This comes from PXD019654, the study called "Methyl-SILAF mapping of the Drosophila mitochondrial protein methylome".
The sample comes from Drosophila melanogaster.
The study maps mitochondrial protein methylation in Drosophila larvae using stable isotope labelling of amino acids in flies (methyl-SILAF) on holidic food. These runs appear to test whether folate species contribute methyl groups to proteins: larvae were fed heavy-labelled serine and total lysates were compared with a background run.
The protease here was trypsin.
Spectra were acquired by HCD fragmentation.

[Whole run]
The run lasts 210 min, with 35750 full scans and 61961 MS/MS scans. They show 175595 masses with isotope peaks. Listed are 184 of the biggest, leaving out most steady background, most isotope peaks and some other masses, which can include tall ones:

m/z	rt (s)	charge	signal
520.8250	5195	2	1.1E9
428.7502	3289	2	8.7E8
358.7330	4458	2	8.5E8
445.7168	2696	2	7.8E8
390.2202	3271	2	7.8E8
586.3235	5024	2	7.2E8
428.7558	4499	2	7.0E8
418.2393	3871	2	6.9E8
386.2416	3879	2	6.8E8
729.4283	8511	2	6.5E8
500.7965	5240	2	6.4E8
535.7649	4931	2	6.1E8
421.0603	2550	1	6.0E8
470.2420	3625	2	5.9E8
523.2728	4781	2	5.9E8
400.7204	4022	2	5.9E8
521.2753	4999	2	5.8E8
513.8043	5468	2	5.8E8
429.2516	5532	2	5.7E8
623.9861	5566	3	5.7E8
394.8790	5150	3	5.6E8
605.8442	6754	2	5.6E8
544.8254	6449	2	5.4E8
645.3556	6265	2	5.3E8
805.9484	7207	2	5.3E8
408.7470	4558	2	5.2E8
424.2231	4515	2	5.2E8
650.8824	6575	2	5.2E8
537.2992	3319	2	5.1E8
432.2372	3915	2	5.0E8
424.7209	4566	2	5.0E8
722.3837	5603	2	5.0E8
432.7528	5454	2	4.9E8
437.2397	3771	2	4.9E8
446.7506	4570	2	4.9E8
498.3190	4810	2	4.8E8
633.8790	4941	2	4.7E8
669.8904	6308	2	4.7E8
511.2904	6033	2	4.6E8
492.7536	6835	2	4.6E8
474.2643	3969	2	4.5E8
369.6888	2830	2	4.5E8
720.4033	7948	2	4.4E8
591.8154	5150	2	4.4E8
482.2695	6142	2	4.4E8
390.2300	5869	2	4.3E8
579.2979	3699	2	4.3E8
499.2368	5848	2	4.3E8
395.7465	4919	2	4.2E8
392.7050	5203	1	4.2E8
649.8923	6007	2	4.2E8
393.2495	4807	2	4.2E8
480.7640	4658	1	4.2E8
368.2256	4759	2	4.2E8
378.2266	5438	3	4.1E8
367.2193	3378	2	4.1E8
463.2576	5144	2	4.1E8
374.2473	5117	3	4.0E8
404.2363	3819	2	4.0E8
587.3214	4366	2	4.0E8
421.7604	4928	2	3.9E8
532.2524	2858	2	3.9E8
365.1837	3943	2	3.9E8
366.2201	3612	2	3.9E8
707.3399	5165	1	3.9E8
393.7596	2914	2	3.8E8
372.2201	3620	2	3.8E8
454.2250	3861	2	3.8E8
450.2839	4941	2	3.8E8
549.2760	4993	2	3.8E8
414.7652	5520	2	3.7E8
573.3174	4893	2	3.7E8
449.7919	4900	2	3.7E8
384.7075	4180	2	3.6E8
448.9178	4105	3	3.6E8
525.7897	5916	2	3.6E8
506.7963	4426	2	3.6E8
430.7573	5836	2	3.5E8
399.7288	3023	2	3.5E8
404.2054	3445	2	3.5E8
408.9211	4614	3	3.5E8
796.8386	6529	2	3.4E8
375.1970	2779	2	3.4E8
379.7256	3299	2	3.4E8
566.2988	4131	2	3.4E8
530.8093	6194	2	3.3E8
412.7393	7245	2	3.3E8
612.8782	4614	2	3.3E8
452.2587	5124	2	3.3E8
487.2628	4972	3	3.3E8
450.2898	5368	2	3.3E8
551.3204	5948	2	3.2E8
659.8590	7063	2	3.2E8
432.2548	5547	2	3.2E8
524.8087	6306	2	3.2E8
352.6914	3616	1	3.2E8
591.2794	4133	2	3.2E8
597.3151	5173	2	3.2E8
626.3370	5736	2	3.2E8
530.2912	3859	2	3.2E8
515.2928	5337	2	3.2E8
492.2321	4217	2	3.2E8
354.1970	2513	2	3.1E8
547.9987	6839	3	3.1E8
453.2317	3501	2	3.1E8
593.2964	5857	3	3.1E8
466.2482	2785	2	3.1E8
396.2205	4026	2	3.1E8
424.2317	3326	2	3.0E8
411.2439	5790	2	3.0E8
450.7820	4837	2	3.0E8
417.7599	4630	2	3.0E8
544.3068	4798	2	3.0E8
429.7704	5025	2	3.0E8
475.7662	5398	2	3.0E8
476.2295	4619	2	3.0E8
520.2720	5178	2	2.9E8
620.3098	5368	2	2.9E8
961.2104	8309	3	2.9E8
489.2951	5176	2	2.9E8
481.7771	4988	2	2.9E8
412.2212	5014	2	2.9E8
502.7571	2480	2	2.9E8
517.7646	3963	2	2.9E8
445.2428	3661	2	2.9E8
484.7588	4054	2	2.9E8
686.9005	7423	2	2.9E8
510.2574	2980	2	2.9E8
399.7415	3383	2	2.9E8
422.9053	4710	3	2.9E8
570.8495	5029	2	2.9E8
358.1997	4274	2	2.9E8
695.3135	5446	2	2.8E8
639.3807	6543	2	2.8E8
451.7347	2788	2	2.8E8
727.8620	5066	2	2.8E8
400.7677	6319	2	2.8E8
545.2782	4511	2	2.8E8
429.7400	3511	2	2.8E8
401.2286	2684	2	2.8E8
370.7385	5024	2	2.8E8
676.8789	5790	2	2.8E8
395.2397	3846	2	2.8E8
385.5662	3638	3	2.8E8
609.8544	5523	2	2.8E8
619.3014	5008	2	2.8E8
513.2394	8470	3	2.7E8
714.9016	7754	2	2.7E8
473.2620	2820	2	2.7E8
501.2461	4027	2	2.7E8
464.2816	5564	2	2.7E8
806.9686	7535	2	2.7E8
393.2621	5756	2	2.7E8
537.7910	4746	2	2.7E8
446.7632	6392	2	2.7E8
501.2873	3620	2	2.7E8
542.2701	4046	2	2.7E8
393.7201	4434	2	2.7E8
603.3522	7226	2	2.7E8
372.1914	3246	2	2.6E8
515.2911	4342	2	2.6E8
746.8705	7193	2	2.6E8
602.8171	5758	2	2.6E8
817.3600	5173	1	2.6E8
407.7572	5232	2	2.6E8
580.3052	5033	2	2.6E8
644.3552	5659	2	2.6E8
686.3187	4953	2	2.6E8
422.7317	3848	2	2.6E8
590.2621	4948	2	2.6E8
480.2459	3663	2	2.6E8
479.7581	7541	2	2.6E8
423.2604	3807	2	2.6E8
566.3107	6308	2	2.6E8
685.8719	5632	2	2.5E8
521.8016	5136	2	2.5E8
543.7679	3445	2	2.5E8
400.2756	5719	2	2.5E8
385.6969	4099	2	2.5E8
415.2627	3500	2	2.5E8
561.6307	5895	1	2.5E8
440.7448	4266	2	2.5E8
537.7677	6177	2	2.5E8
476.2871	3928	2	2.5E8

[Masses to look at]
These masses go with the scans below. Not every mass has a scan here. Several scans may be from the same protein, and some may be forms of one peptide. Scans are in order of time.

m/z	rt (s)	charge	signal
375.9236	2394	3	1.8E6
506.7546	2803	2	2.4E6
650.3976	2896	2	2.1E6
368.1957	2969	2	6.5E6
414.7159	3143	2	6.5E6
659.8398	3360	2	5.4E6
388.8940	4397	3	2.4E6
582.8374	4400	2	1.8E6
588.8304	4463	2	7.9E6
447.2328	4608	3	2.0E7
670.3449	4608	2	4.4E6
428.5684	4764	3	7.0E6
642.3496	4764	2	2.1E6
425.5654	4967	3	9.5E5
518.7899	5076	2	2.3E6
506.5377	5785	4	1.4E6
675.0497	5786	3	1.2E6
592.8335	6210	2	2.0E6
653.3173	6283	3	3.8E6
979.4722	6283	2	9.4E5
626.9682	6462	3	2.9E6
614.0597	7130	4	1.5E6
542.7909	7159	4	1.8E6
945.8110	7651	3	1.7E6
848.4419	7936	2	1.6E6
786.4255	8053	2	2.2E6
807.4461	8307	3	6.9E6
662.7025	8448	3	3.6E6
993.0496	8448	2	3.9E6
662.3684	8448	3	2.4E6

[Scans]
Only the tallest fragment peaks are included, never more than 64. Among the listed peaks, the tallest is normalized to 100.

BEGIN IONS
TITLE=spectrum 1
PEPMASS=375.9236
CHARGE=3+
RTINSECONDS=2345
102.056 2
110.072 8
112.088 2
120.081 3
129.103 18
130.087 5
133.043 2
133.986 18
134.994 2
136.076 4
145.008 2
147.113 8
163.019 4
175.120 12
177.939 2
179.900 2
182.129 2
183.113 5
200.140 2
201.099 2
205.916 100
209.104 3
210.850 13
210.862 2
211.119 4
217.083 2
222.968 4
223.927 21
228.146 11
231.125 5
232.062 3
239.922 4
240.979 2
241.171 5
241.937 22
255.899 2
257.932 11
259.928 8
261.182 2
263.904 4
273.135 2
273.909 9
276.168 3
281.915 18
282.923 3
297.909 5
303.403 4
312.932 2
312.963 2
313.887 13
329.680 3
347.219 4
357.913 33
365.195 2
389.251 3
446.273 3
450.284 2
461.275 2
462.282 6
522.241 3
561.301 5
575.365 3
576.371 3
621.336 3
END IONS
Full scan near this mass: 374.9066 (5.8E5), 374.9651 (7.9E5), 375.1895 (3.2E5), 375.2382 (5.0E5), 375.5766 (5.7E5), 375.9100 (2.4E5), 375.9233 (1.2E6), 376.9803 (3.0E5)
Identified fragments: -
Interpretation: none found

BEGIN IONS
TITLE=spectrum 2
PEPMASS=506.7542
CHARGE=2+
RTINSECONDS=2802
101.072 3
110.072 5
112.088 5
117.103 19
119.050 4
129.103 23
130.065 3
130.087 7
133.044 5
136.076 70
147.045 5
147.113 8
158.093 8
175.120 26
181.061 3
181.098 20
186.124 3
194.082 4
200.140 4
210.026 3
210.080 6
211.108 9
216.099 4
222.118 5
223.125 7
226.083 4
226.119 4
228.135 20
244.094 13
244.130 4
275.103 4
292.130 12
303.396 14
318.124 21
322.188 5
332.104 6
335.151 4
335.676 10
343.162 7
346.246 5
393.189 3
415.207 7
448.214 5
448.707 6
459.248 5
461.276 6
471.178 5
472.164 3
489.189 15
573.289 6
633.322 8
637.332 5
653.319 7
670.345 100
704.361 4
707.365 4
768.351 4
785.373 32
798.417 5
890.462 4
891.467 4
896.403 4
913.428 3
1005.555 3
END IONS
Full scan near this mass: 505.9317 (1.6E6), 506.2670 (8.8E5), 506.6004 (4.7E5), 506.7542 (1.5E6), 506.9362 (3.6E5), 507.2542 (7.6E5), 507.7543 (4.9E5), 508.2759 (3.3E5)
Identified fragments: 175.120 = y1 +R, 322.188 = y2 +F, 459.248 = y3 +H, 573.289 = y4 +N, 670.345 = y5 +P, 335.676 = y5(2+), 785.373 = y6 +D, 393.189 = y6(2+), 913.428 = y7 +Q, 228.135 = b2 +VQ, 343.162 = b3 +D, 158.093 = y1-17, 653.319 = y5-17, 768.351 = y6-17, 896.403 = y7-17, 448.214 = y7-18(2+), 448.707 = y7-17(2+), 211.108 = b2-17, 200.140 = a2, 216.099 = QD-28 internal, 244.094 = QD internal, 101.072 = Q immonium, 110.072 = H immonium, 112.088 = R-17 immonium
Interpretation: VQDPNHFR (0.99)
Source protein: glycerol kinase (Gk2, Q9W095)

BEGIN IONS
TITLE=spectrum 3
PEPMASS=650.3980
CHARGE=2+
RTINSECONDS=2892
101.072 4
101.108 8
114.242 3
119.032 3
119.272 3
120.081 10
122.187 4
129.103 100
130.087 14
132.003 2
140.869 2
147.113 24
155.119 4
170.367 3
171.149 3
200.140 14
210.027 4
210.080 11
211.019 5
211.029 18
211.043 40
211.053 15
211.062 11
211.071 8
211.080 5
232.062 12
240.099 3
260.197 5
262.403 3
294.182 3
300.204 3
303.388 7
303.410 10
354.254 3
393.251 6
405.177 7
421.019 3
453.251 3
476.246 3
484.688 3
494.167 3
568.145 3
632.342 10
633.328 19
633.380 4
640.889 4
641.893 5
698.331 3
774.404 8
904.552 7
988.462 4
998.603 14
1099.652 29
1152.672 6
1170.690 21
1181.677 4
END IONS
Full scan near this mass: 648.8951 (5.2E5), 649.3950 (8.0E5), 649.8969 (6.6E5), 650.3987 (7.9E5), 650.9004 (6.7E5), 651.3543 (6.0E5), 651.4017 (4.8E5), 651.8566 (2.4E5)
Identified fragments: 147.113 = y1 +K, 260.197 = y2 +I, 1099.652 = y9, 1170.690 = y10 +A, 200.140 = b2 +KA, 1152.672 = b10, 129.103 = y1-18, 130.087 = y1-17, 101.108 = a1, 640.889 = parent-18(2+), 101.072 = Q immonium
Interpretation: KAREQLEAIIK picked at isotope +1 (0.50); another sequence or form (0.50)
Source protein: Drosophila dodeca-satellite protein 1 (Dp1, Q9U982), if the peptide is right

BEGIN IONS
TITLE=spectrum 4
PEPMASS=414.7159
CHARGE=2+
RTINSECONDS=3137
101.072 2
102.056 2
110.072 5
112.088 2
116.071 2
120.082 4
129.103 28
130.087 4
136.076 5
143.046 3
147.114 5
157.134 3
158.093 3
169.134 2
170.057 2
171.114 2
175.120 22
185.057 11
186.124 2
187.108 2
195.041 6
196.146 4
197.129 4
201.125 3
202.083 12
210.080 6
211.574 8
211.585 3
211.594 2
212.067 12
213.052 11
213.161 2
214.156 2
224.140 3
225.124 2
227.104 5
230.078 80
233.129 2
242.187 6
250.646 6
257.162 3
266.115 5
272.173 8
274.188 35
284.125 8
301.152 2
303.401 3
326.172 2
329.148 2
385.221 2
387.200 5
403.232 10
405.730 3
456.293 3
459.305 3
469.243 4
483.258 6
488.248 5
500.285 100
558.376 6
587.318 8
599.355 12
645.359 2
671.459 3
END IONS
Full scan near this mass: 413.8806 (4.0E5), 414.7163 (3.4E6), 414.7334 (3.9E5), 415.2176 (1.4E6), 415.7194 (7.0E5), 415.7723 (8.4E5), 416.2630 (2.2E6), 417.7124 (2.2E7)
Identified fragments: 175.120 = y1 +R, 274.188 = y2 +V, 403.232 = y3 +E, 500.285 = y4 +P, 250.646 = y4(2+), 599.355 = y5 +V, 230.078 = b2 +DN, 329.148 = b3 +V, 158.093 = y1-17, 257.162 = y2-17, 385.221 = y3-18, 483.258 = y4-17, 212.067 = b2-18, 213.052 = b2-17, 202.083 = a2, 301.152 = a3, 169.134 = VP-28 internal, 197.129 = VP internal, 227.104 = PE internal, 326.172 = VPE internal, 102.056 = E immonium, 112.088 = R-17 immonium
Interpretation: DNVPEVR (0.99)
Source protein: glycerol kinase (Gk2, Q9W095)

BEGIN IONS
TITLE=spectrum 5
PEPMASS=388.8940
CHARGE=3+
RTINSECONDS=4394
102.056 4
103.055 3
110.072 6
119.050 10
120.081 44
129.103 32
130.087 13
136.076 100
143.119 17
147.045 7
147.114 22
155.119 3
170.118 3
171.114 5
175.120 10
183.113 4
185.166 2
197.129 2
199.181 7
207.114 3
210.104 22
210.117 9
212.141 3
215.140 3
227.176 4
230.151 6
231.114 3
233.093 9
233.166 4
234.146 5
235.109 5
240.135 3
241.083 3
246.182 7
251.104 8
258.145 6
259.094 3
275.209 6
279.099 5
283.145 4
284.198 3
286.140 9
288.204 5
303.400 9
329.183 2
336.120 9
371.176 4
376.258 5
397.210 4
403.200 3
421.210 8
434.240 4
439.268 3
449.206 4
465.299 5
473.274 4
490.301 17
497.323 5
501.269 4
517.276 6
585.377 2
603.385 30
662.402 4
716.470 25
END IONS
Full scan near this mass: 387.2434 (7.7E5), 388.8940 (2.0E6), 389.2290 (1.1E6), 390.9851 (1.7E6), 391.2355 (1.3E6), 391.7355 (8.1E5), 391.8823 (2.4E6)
Identified fragments: 147.114 = y1 +K, 275.209 = y2 +K, 376.258 = y3 +T, 490.301 = y4 +N, 603.385 = y5 +L, 716.470 = y6 +I, 279.099 = b2 +YD, 336.120 = b3 +G, 449.206 = b4 +I, 129.103 = y1-18, 130.087 = y1-17, 473.274 = y4-17, 585.377 = y5-18, 501.269 = b9-17(2+), 251.104 = a2, 421.210 = a4, 143.119 = GI-28 internal, 171.114 = GI internal, 199.181 = II-28 internal, 212.141 = TK-18 internal, 227.176 = II internal, 230.151 = TK internal, 284.198 = GII internal, 286.140 = DGI internal, 329.183 = LNT internal, 136.076 = Y immonium
Interpretation: YDGIILNTKK (0.99)
Source protein: Large ribosomal subunit protein uL5 (RpL11, P46222)

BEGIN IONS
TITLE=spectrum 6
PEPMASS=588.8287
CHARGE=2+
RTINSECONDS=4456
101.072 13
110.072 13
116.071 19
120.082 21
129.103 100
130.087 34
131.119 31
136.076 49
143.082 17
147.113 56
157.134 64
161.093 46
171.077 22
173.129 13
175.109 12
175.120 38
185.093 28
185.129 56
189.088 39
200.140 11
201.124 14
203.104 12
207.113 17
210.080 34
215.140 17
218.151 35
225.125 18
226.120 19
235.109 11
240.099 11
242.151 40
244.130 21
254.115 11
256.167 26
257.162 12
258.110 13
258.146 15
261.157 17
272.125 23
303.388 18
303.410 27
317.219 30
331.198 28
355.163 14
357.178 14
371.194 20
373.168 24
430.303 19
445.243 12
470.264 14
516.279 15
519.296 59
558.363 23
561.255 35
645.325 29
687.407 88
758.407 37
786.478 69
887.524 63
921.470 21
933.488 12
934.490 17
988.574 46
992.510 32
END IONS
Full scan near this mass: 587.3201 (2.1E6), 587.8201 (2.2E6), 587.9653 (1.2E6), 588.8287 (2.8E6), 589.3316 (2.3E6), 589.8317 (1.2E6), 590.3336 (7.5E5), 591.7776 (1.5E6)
Identified fragments: 147.113 = y1 +K, 218.151 = y2 +A, 317.219 = y3 +V, 430.303 = y4 +I, 558.363 = y5 +Q, 687.407 = y6 +E, 786.478 = y7 +V, 887.524 = y8 +T, 988.574 = y9 +T, 189.088 = b2 +TS, 129.103 = y1-18, 130.087 = y1-17, 200.140 = y2-18, 201.124 = y2-17, 171.077 = b2-18, 272.125 = b3-18, 161.093 = a2, 357.178 = VEQ internal, 371.194 = EQI internal, 470.264 = VEQI internal, 101.072 = Q immonium
Interpretation: TSTTVEQIVAK (0.99)
Source protein: glycerol kinase (Gk2, Q9W095)

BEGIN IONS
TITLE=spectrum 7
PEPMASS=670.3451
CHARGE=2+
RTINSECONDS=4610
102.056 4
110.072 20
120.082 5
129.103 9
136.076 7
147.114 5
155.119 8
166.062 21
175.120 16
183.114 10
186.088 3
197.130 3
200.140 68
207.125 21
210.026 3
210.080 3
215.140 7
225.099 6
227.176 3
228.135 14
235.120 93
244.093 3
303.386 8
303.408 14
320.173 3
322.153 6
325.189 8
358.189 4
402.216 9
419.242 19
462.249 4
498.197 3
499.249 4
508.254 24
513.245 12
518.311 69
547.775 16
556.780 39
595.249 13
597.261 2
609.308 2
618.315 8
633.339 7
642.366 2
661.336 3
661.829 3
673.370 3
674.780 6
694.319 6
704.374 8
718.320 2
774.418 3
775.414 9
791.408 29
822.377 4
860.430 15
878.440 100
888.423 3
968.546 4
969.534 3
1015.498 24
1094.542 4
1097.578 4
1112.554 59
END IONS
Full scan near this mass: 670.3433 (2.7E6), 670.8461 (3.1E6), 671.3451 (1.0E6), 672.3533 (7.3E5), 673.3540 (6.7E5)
Identified fragments: 175.120 = y1 +R, 419.242 = y3 +PF, 518.311 = y4 +V, 633.339 = y5 +D, 704.374 = y6 +A, 791.408 = y7 +S, 878.440 = y8 +S, 1015.498 = y9 +H, 508.254 = y9(2+), 1112.554 = y10 +P, 556.780 = y10(2+), 228.135 = b2 +NL, 325.189 = b3 +P, 462.249 = b4 +H, 822.377 = b8, 402.216 = y3-17, 860.430 = y8-18, 499.249 = y9-18(2+), 1094.542 = y10-18, 547.775 = y10-18(2+), 200.140 = a2, 661.336 = parent-18(2+), 661.829 = parent-17(2+), 197.130 = VP internal, 207.125 = PH-28 internal, 225.099 = HS internal, 235.120 = PH internal, 322.153 = PHS internal, 595.249 = PHSSAD internal, 110.072 = H immonium, 120.082 = F immonium
Interpretation: NLPHSSADVPFR (0.99)
Source protein: glycerol kinase (Gk2, Q9W095)

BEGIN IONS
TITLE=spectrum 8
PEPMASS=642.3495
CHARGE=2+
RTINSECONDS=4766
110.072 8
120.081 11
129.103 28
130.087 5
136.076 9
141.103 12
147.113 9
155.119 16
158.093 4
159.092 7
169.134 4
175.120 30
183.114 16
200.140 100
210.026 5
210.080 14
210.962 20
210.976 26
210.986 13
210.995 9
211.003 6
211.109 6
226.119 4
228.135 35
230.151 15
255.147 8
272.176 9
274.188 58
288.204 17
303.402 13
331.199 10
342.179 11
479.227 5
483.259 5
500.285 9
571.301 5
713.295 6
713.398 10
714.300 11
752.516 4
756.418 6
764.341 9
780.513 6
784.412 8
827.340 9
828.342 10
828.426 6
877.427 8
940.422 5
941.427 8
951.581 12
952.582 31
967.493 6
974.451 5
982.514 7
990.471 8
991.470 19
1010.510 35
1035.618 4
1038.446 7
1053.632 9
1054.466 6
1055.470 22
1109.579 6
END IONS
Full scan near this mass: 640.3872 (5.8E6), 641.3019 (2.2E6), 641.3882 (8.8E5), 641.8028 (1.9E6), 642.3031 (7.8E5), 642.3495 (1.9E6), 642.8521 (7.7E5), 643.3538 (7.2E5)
Compared with scan 4, the neutral mass is about 455.27 Da heavier. Recurring here: that scan's y1, y2 and y4. Shifted by that mass: scan 4's b3 to 784.412 (b6 here).
Identified fragments: 175.120 = y1 +R, 274.188 = y2 +V, 500.285 = y4 +PE, 713.398 = y6 +NV, 828.426 = y7 +D, 571.301 = b4, 784.412 = b6 +NV, 1010.510 = b8 +PE, 1109.579 = b9 +V, 158.093 = y1-17, 483.259 = y4-17, 967.493 = y8-17, 272.176 = a2, 756.418 = a6, 982.514 = a8, 159.092 = W immonium
Interpretation: WLRDNVPEVR (0.99)
Source protein: glycerol kinase (Gk2, Q9W095)

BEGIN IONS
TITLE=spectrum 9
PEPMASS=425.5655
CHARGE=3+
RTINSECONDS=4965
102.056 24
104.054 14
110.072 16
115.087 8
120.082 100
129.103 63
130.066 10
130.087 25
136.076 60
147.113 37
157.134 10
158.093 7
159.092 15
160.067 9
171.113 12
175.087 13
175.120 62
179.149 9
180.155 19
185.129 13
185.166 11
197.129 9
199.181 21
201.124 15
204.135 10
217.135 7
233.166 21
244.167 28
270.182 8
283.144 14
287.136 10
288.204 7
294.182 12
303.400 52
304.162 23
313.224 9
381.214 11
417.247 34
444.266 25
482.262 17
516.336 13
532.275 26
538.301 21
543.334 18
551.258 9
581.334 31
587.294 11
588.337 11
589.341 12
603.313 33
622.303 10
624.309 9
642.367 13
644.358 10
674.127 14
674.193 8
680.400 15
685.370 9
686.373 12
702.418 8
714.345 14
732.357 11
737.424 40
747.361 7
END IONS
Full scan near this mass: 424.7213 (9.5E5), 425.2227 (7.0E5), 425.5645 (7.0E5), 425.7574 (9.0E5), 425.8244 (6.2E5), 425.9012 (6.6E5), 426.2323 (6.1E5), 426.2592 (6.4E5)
Identified fragments: 175.120 = y1 +R, 304.162 = y2 +E, 417.247 = y3 +L, 532.275 = y4 +D, 603.313 = y5 +A, 732.357 = y6 +E, 313.224 = b3 +KLA, 444.266 = b4 +M, 543.334 = b5 +V, 158.093 = y1-17, 287.136 = y2-17, 714.345 = y6-18, 102.056 = E immonium, 104.054 = M immonium
Interpretation: KLAMVEADLER (0.99)
Source protein: Tropomyosin-1, isoforms 33/34 (Tm1, P49455)
Looks chimeric with: LGVVTSFK/2 at m/z 425.76, with 147.113 = y1, 171.113 = b2, 270.182 = b3, 294.182 = y2, 381.214 = y3, 482.262 = y4, 581.334 = y5, 680.400 = y6, 737.424 = y7

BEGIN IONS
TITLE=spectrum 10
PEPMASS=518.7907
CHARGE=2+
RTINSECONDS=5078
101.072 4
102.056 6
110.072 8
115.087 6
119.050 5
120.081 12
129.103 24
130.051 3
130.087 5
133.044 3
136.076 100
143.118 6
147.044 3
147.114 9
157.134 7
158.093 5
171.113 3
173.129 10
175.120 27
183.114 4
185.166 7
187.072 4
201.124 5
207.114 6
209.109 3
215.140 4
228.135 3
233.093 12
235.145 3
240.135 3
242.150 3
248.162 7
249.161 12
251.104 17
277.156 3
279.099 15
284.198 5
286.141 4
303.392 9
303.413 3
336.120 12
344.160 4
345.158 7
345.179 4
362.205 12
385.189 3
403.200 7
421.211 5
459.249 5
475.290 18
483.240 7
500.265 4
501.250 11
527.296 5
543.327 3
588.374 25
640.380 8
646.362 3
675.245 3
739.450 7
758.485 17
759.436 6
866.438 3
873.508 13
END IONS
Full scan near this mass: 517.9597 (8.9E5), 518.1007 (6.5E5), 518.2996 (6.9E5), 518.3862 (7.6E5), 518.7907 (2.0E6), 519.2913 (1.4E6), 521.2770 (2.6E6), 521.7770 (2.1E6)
Relative to scan 5, the neutral mass is about 128.09 Da lighter. Shared peaks include that scan's b2, b3 and y1. Shifted by that mass: scan 5's y3 to 248.162 (y2 here), y4 to 362.205 (y3 here), y5 to 475.290 (y4 here), y6 to 588.374 (y5 here).
Identified fragments: 147.114 = y1 +K, 248.162 = y2 +T, 362.205 = y3 +N, 475.290 = y4 +L, 588.374 = y5 +I, 758.485 = y7 +GI, 873.508 = y8 +D, 279.099 = b2 +YD, 336.120 = b3 +G, 129.103 = y1-18, 130.087 = y1-17, 345.179 = y3-17, 251.104 = a2, 143.118 = GI-28 internal, 171.113 = GI internal, 228.135 = LN internal, 284.198 = GII internal, 286.141 = DGI internal, 136.076 = Y immonium
Interpretation: YDGIILNTK (0.99)
Source protein: Large ribosomal subunit protein uL5 (RpL11, P46222)

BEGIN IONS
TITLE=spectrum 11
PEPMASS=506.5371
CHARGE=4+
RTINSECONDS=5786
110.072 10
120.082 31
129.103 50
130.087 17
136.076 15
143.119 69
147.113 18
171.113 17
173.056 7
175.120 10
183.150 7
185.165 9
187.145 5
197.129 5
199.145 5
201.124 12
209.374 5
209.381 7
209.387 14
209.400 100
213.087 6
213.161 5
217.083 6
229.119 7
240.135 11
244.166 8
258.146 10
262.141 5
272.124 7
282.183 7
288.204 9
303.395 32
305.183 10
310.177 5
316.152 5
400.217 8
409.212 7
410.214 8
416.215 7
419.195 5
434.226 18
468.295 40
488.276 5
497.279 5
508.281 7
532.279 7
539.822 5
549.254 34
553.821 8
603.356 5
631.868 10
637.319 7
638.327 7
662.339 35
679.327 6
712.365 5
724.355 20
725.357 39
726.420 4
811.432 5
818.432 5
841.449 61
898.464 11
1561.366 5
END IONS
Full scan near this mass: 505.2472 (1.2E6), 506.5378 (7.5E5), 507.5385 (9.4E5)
Identified fragments: 147.113 = y1 +K, 305.183 = y3 +GT, 434.226 = y4 +E, 549.254 = y5 +D, 662.339 = y6 +I, 818.432 = y8 +GV, 497.279 = b9(2+), 553.821 = b10(2+) +L, 603.356 = b11(2+) +V, 631.868 = b12(2+) +G, 129.103 = y1-18, 130.087 = y1-17, 416.215 = y4-18, 240.135 = b2-17, 488.276 = b9-18(2+), 110.072 = H immonium
Interpretation: KQSLIQHTGLVGVIDEGTK (0.99)
Source protein: glycerol kinase (Gk2, Q9W095)

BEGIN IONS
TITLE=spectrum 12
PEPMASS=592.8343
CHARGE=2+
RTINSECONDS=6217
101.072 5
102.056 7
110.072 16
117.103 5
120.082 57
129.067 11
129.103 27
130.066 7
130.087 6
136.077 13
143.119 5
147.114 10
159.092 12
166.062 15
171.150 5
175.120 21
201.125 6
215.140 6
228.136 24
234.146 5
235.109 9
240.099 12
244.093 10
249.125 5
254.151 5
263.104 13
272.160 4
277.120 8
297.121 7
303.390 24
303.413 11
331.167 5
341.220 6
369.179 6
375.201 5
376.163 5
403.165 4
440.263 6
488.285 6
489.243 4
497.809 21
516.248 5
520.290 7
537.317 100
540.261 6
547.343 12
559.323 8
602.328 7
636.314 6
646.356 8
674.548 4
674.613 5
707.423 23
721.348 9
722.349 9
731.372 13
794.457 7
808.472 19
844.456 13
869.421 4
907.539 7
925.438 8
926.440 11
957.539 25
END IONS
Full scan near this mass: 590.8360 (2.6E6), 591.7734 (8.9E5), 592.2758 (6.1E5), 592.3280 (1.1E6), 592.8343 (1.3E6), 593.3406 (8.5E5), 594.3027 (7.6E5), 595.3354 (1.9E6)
Identified fragments: 175.120 = y1 +R, 489.243 = y4 +ANE, 602.328 = y5 +L, 731.372 = y6 +E, 844.456 = y7 +L, 957.539 = y8 +L, 228.136 = b2 +VQ, 341.220 = b3 +L, 101.072 = Q immonium, 102.056 = E immonium
Interpretation: VQLLELANER (0.90)
Source protein: Drosophila dodeca-satellite protein 1 (Dp1, Q9U982)

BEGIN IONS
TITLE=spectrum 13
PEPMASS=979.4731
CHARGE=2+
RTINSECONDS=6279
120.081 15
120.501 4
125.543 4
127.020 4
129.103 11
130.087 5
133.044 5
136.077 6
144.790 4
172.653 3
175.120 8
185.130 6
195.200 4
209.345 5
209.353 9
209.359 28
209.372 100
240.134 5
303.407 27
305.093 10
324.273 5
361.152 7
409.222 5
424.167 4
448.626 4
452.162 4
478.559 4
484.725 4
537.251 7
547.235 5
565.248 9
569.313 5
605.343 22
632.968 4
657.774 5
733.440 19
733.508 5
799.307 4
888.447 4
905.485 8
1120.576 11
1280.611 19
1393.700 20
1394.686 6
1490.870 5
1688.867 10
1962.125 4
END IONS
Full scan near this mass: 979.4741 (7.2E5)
Identified fragments: 175.120 = y1 +R, 409.222 = y3 +FS, 605.343 = y5 +PV, 733.440 = y6 +K, 905.485 = y8 +GD, 1120.576 = y10 +NT, 1280.611 = y11 +C(+57.02), 1393.700 = y12 +L, 305.093 = b3 +SGC(+57.02), 452.162 = b4 +F, 565.248 = b5 +L, 547.235 = b5-18, 424.167 = a4, 537.251 = a5, 120.081 = F immonium, 133.044 = C(cam) immonium
Interpretation: SGC(+57.02)FLLC(+57.02)NTGDKPVFSR (0.99)
Source protein: glycerol kinase (Gk2, Q9W095)

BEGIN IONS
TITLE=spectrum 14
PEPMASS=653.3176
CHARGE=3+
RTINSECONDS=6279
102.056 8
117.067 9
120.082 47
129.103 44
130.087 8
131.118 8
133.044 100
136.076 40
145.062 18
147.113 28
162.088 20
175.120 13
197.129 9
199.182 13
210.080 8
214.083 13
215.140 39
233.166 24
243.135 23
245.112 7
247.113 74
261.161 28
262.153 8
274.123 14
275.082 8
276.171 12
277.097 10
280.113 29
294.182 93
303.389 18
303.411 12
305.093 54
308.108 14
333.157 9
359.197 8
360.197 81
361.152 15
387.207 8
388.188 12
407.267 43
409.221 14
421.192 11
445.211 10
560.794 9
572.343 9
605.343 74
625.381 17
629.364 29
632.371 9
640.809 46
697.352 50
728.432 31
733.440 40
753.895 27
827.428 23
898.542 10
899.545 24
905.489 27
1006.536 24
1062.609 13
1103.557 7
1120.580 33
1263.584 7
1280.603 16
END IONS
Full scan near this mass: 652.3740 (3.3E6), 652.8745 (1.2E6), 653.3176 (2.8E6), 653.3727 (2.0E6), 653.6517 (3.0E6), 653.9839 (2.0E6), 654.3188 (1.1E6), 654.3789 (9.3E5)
The same neutral mass as scan 13, at another charge and at about the same time. Recurring here: that scan's b3, y1, y3, y5, y6, y8, y10 and y11.
Identified fragments: 175.120 = y1 +R, 262.153 = y2 +S, 409.221 = y3 +F, 605.343 = y5 +PV, 733.440 = y6 +K, 905.489 = y8 +GD, 1006.536 = y9 +T, 1120.580 = y10 +N, 560.794 = y10(2+), 1280.603 = y11 +C(+57.02), 640.809 = y11(2+), 697.352 = y12(2+) +L, 753.895 = y13(2+) +L, 827.428 = y14(2+) +F, 145.062 = b2 +SG, 305.093 = b3 +C(+57.02), 1103.557 = y10-17, 1263.584 = y11-17, 117.067 = a2, 277.097 = a3, 387.207 = LLC(+57.02) internal, 421.192 = C(+57.02)FL internal, 120.082 = F immonium, 133.044 = C(cam) immonium
Interpretation: SGC(+57.02)FLLC(+57.02)NTGDKPVFSR (0.99)
Source protein: glycerol kinase (Gk2, Q9W095)

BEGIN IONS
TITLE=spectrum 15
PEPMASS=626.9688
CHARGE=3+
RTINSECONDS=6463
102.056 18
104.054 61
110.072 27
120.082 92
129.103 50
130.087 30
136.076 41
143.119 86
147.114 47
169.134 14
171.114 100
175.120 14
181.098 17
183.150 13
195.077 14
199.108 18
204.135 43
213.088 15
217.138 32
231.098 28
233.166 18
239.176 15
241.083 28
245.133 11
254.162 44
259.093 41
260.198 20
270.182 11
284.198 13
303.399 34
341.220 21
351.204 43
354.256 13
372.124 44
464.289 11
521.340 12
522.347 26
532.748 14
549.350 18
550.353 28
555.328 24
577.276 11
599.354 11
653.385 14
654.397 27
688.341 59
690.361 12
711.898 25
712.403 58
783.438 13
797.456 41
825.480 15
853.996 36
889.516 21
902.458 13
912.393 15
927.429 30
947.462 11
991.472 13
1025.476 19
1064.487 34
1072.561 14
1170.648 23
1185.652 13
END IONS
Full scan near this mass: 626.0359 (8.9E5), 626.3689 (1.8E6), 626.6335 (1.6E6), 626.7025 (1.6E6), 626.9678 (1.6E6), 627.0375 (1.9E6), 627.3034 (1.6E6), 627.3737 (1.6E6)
Identified fragments: 147.114 = y1 +K, 204.135 = y2 +G, 351.204 = y3 +F, 464.289 = y4 +I, 927.429 = y8, 1064.487 = y9 +H, 532.748 = y9(2+), 688.341 = y12(2+) +PTI, 259.093 = b2 +EE, 129.103 = y1-18, 130.087 = y1-17, 241.083 = b2-18, 372.124 = b3-18, 102.056 = a1, 231.098 = a2, 104.054 = M immonium, 110.072 = H immonium, 120.082 = F immonium
Interpretation: EEMLPTIHSC(+57.02)SEIFGK picked at isotope +1 (0.99)
Source protein: glycerol kinase (Gk2, Q9W095)

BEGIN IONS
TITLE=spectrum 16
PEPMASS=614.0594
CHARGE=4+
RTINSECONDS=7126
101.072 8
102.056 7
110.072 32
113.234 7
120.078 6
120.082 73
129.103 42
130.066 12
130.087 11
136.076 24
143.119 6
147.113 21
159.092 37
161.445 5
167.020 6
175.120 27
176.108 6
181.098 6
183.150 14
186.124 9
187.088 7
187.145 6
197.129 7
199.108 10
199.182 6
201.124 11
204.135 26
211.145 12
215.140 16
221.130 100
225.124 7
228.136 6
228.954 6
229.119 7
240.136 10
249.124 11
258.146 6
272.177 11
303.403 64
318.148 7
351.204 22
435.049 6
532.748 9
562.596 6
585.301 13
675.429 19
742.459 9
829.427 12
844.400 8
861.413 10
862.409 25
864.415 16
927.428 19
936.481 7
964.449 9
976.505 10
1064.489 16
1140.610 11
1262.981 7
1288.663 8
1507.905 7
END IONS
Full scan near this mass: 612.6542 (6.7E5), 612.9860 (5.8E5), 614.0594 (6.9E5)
Identified fragments: 147.113 = y1 +K, 204.135 = y2 +G, 351.204 = y3 +F, 176.108 = y3(2+), 927.428 = y8, 1064.489 = y9 +H, 532.748 = y9(2+), 249.124 = b2 +TF, 129.103 = y1-18, 130.087 = y1-17, 186.124 = y2-18, 221.130 = a2, 102.056 = E immonium, 110.072 = H immonium, 120.082 = F immonium
Interpretation: TFGIREEMLPTIHSC(+57.02)SEIFGK picked at isotope +1 (0.90)
Source protein: glycerol kinase (Gk2, Q9W095)

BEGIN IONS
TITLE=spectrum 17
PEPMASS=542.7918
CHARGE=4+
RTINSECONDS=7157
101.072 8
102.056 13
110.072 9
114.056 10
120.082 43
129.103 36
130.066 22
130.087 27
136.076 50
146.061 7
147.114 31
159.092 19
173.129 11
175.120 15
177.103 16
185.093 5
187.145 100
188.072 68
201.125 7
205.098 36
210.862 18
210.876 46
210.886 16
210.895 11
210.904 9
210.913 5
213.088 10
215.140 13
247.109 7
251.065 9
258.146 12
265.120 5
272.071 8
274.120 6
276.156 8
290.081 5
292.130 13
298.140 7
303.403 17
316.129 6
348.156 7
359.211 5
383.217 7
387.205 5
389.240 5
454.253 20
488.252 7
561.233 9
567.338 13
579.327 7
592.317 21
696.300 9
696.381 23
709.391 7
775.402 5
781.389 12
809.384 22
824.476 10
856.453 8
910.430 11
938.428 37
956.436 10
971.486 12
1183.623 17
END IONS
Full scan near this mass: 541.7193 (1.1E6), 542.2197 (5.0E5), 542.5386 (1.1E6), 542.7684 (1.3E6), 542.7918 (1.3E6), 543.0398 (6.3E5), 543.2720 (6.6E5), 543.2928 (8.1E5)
Identified fragments: 175.120 = y1 +R, 383.217 = y3 +AH, 454.253 = y4 +A, 567.338 = y5 +I, 696.381 = y6 +E, 824.476 = y7 +K, 1183.623 = y10 +PDF, 592.317 = y10(2+), 215.140 = b2 +TI, 488.252 = b5-18, 187.145 = a2, 274.120 = GFS-18 internal, 292.130 = GFS internal, 102.056 = E immonium, 110.072 = H immonium, 120.082 = F immonium, 136.076 = Y immonium
Interpretation: TIGFSIYTTPDFKEIAAHR picked at isotope +1 (0.90)
Source protein: glycerol kinase (Gk2, Q9W095)

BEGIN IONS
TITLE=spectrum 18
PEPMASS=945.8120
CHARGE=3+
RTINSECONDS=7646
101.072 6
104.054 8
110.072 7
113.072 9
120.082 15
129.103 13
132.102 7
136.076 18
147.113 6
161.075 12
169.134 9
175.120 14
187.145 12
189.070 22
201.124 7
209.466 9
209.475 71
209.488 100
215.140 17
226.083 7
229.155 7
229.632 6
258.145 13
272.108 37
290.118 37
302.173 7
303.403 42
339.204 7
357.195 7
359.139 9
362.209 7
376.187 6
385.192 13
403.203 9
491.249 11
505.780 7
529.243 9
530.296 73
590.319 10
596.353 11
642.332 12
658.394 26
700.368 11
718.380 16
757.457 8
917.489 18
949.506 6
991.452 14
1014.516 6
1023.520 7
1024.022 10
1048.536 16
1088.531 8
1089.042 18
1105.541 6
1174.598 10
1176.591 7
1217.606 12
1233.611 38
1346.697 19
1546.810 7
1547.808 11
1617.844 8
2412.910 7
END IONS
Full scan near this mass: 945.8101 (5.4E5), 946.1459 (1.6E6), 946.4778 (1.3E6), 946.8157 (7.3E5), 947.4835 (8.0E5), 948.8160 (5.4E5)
Identified fragments: 147.113 = y1 +K, 530.296 = y5, 658.394 = y6 +K, 757.457 = y7 +V, 917.489 = y8 +C(+57.02), 1048.536 = y9 +M, 1176.591 = y10 +Q, 1233.611 = y11 +G, 1346.697 = y12 +L, 1546.810 = y14 +SL, 1617.844 = y15 +A, 1088.531 = y20(2+), 189.070 = b2 +GM, 290.118 = b3 +T, 403.203 = b4 +L, 129.103 = y1-18, 1014.516 = y19-17(2+), 272.108 = b3-18, 385.192 = b4-18, 529.243 = b6-18, 642.332 = b7-18, 161.075 = a2, 187.145 = TL-28 internal, 201.124 = LS internal, 215.140 = TL internal, 258.145 = LSG internal, 302.173 = TLS internal, 101.072 = Q immonium, 104.054 = M immonium, 1089.042 = y20(2+) M+1, 1547.808 = y14 M+1
Interpretation: GMTLSGIMGNQQASLLGQMC(+57.02)VKPGQTK (0.98)
Source protein: glycerol kinase (Gk2, Q9W095)

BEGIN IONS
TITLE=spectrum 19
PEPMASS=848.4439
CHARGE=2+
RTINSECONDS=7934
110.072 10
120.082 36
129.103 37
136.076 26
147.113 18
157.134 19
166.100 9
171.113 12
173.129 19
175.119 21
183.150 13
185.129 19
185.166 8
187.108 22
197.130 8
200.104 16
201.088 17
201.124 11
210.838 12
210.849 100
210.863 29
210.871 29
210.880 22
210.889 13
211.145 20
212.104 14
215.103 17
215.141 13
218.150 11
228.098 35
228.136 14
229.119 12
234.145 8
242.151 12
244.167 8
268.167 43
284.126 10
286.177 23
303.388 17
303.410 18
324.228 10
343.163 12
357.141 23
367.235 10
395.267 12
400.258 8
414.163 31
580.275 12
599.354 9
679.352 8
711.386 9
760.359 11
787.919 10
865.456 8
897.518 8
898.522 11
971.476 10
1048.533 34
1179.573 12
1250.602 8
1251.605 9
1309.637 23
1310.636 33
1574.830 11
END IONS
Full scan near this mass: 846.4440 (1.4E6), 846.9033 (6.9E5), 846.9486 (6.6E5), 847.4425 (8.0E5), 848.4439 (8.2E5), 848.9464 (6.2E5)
Identified fragments: -
Interpretation: not identified

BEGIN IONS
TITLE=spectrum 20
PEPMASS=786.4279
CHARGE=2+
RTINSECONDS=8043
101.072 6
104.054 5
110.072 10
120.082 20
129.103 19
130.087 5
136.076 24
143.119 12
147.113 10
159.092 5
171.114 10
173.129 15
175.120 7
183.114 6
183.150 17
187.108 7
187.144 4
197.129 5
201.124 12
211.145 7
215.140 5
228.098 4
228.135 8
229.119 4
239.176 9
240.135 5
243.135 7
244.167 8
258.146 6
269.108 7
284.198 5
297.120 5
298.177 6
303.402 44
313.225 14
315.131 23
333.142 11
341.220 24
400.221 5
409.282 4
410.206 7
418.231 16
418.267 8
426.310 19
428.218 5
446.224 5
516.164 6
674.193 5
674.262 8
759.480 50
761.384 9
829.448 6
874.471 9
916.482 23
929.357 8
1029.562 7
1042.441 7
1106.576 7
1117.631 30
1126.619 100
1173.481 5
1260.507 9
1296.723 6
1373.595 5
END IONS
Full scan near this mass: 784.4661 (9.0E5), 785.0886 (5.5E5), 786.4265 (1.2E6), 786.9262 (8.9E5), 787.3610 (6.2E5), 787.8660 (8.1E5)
Identified fragments: 147.113 = y1 +K, 418.267 = y4 +SAL, 829.448 = y7 +TYF, 916.482 = y8 +S, 1029.562 = y9 +I, 1126.619 = y10 +P, 1296.723 = y12 +GL, 333.142 = b4, 446.224 = b5 +L, 129.103 = y1-18, 130.087 = y1-17, 313.225 = y3-18, 315.131 = b4-18, 428.218 = b5-18, 418.231 = a5, 298.177 = PIS internal, 120.082 = F immonium, 136.076 = Y immonium
Interpretation: SSTGLPISTYFSALK (0.90)
Source protein: glycerol kinase (Gk2, Q9W095)

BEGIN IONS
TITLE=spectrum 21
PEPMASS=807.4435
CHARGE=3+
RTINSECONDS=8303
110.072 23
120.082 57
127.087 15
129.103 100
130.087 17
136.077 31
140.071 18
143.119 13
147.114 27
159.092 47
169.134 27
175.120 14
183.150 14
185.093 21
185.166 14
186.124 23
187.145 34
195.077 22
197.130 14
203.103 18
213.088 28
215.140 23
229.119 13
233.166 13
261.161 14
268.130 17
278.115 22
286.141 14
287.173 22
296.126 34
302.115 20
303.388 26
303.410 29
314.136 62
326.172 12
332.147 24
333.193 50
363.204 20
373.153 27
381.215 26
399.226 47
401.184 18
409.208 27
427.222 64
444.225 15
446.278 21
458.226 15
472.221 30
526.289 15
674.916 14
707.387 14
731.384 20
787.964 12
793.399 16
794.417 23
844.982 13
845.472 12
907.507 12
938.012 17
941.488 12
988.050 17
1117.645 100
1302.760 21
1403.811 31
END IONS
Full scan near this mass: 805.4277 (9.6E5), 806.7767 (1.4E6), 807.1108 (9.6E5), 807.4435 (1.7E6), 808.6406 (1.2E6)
Identified fragments: 147.114 = y1 +K, 333.193 = y2 +W, 446.278 = y3 +L, 907.507 = y7, 1117.645 = y9 +PL, 1302.760 = y11 +GK, 1403.811 = y12 +T, 844.982 = y15(2+) +DAV, 938.012 = y16(2+) +W, 332.147 = b3 +ETT, 129.103 = y1-18, 130.087 = y1-17, 213.088 = b2-18, 314.136 = b3-18, 427.222 = b4-18, 526.289 = b5-18, 203.103 = a2, 286.141 = DAV internal, 287.173 = TGK internal, 373.153 = WDA internal, 401.184 = VWD internal, 472.221 = VWDA internal, 136.077 = Y immonium, 159.092 = W immonium
Interpretation: ETTIVWDAVTGKPLYNALLWK picked at isotope +2 (0.99)
Source protein: glycerol kinase (Gk2, Q9W095)

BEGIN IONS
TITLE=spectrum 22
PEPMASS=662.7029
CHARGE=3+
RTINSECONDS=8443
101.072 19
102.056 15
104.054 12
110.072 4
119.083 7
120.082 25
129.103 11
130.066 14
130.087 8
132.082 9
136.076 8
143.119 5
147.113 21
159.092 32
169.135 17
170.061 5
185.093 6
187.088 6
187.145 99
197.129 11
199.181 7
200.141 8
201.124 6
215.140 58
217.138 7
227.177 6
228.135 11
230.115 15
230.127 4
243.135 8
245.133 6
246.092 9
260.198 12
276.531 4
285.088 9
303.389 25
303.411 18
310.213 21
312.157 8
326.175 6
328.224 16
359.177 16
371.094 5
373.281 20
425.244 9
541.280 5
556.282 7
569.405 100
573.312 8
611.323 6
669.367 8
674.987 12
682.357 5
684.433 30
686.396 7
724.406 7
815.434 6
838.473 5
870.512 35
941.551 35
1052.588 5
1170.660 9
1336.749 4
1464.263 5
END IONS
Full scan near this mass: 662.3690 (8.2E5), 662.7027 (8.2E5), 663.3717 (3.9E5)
Identified fragments: 147.113 = y1 +K, 260.198 = y2 +L, 373.281 = y3 +L, 187.145 = y3(2+), 569.405 = y5 +PV, 684.433 = y6 +D, 870.512 = y7 +W, 941.551 = y8 +A, 1170.660 = y10 +TQ, 215.140 = b2 +TL, 328.224 = b3 +L, 573.312 = b5 +MN, 686.396 = b6 +L, 815.434 = b7 +E, 129.103 = y1-18, 130.087 = y1-17, 1052.588 = y9-17, 197.129 = b2-18, 310.213 = b3-18, 556.282 = b5-17, 669.367 = b6-17, 199.181 = LL-28 internal, 200.141 = NL-28 internal, 217.138 = LM-28 internal, 227.177 = LL internal, 228.135 = NL internal, 230.115 = TQ internal, 243.135 = LE internal, 245.133 = LM internal, 246.092 = MN internal, 312.157 = DPV internal, 359.177 = LMN internal, 425.244 = DPVL internal, 101.072 = Q immonium, 102.056 = E immonium, 104.054 = M immonium, 159.092 = W immonium
Interpretation: TLLMNLETQAWDPVLLK picked at isotope +1 (0.99)
Source protein: glycerol kinase (Gk2, Q9W095)

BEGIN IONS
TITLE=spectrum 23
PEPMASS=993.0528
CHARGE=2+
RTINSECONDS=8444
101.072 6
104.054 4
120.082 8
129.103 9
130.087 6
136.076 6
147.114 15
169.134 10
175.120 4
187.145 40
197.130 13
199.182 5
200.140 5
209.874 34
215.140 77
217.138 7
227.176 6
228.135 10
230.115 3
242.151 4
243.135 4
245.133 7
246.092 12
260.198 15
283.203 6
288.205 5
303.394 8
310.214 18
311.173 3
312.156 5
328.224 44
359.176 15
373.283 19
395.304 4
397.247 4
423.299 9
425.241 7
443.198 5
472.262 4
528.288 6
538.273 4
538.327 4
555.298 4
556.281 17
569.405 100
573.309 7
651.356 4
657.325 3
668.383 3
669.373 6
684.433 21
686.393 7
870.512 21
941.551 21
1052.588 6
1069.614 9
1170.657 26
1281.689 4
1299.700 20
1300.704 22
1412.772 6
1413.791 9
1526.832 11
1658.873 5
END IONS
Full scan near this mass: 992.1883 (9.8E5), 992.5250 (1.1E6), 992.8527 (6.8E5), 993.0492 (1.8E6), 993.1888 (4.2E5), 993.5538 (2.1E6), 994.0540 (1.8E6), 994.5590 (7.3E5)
Identified fragments: 147.114 = y1 +K, 260.198 = y2 +L, 373.283 = y3 +L, 569.405 = y5 +PV, 684.433 = y6 +D, 870.512 = y7 +W, 941.551 = y8 +A, 1069.614 = y9 +Q, 1170.657 = y10 +T, 1299.700 = y11 +E, 1412.772 = y12 +L, 1526.832 = y13 +N, 215.140 = b2 +TL, 328.224 = b3 +L, 573.309 = b5 +MN, 686.393 = b6 +L, 129.103 = y1-18, 130.087 = y1-17, 1052.588 = y9-17, 1281.689 = y11-18, 197.130 = b2-18, 310.214 = b3-18, 555.298 = b5-18, 556.281 = b5-17, 668.383 = b6-18, 669.373 = b6-17, 187.145 = a2, 199.182 = LL-28 internal, 200.140 = NL-28 internal, 217.138 = LM-28 internal, 227.176 = LL internal, 228.135 = NL internal, 230.115 = TQ internal, 243.135 = LE internal, 245.133 = LM internal, 246.092 = MN internal, 312.156 = DPV internal, 359.176 = LMN internal, 423.299 = PVLL internal, 425.241 = DPVL internal, 472.262 = LLMN internal, 101.072 = Q immonium, 104.054 = M immonium, 1300.704 = y11 M+1
Interpretation: TLLMNLETQAWDPVLLK (0.90)
Source protein: glycerol kinase (Gk2, Q9W095)

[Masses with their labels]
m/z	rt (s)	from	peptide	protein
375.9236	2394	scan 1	unknown	-
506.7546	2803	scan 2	VQDPNHFR	Gk2
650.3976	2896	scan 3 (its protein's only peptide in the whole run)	KAREQLEAIIK picked at isotope +1 (uncertain)	Dp1, if the peptide is right (rests on one peptide)
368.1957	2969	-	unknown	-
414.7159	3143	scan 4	DNVPEVR	Gk2
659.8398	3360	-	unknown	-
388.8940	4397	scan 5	YDGIILNTKK	RpL11
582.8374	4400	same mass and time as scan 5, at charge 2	YDGIILNTKK	RpL11
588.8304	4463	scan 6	TSTTVEQIVAK	Gk2
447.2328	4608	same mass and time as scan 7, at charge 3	NLPHSSADVPFR	Gk2
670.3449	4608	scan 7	NLPHSSADVPFR	Gk2
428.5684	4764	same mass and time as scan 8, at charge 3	WLRDNVPEVR	Gk2
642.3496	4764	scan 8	WLRDNVPEVR	Gk2
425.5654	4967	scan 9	KLAMVEADLER	Tm1
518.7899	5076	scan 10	YDGIILNTK	RpL11
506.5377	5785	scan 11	KQSLIQHTGLVGVIDEGTK	Gk2
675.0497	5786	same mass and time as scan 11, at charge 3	KQSLIQHTGLVGVIDEGTK	Gk2
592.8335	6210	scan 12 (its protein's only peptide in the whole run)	VQLLELANER	Dp1 (rests on one peptide)
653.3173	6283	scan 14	SGC(+57.02)FLLC(+57.02)NTGDKPVFSR	Gk2
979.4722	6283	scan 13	SGC(+57.02)FLLC(+57.02)NTGDKPVFSR	Gk2
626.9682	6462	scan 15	EEMLPTIHSC(+57.02)SEIFGK picked at isotope +1	Gk2
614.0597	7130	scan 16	TFGIREEMLPTIHSC(+57.02)SEIFGK picked at isotope +1	Gk2
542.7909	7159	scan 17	TIGFSIYTTPDFKEIAAHR picked at isotope +1	Gk2
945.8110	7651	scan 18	GMTLSGIMGNQQASLLGQMC(+57.02)VKPGQTK	Gk2
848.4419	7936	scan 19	unknown	-
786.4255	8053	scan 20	SSTGLPISTYFSALK	Gk2
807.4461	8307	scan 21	ETTIVWDAVTGKPLYNALLWK picked at isotope +2	Gk2
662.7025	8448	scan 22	TLLMNLETQAWDPVLLK picked at isotope +1	Gk2
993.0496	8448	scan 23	TLLMNLETQAWDPVLLK	Gk2
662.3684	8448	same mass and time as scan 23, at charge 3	TLLMNLETQAWDPVLLK	Gk2

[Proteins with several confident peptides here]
- Scans 2, 4, 6, 7, 8, 11, 13, 14, 15, 16, 17, 18, 20, 21, 22 and 23: 14 peptides of glycerol kinase (Gk2, Q9W095). These scans cover residues 6-17, 23-60, 115-135, 139-172, 175-184, 221-258, 268-294 and 299-315 of its 576 residues.
- Scans 5 and 10: 2 peptides of Large ribosomal subunit protein uL5 (RpL11, P46222). These scans cover residues 175-184 of its 184 residues.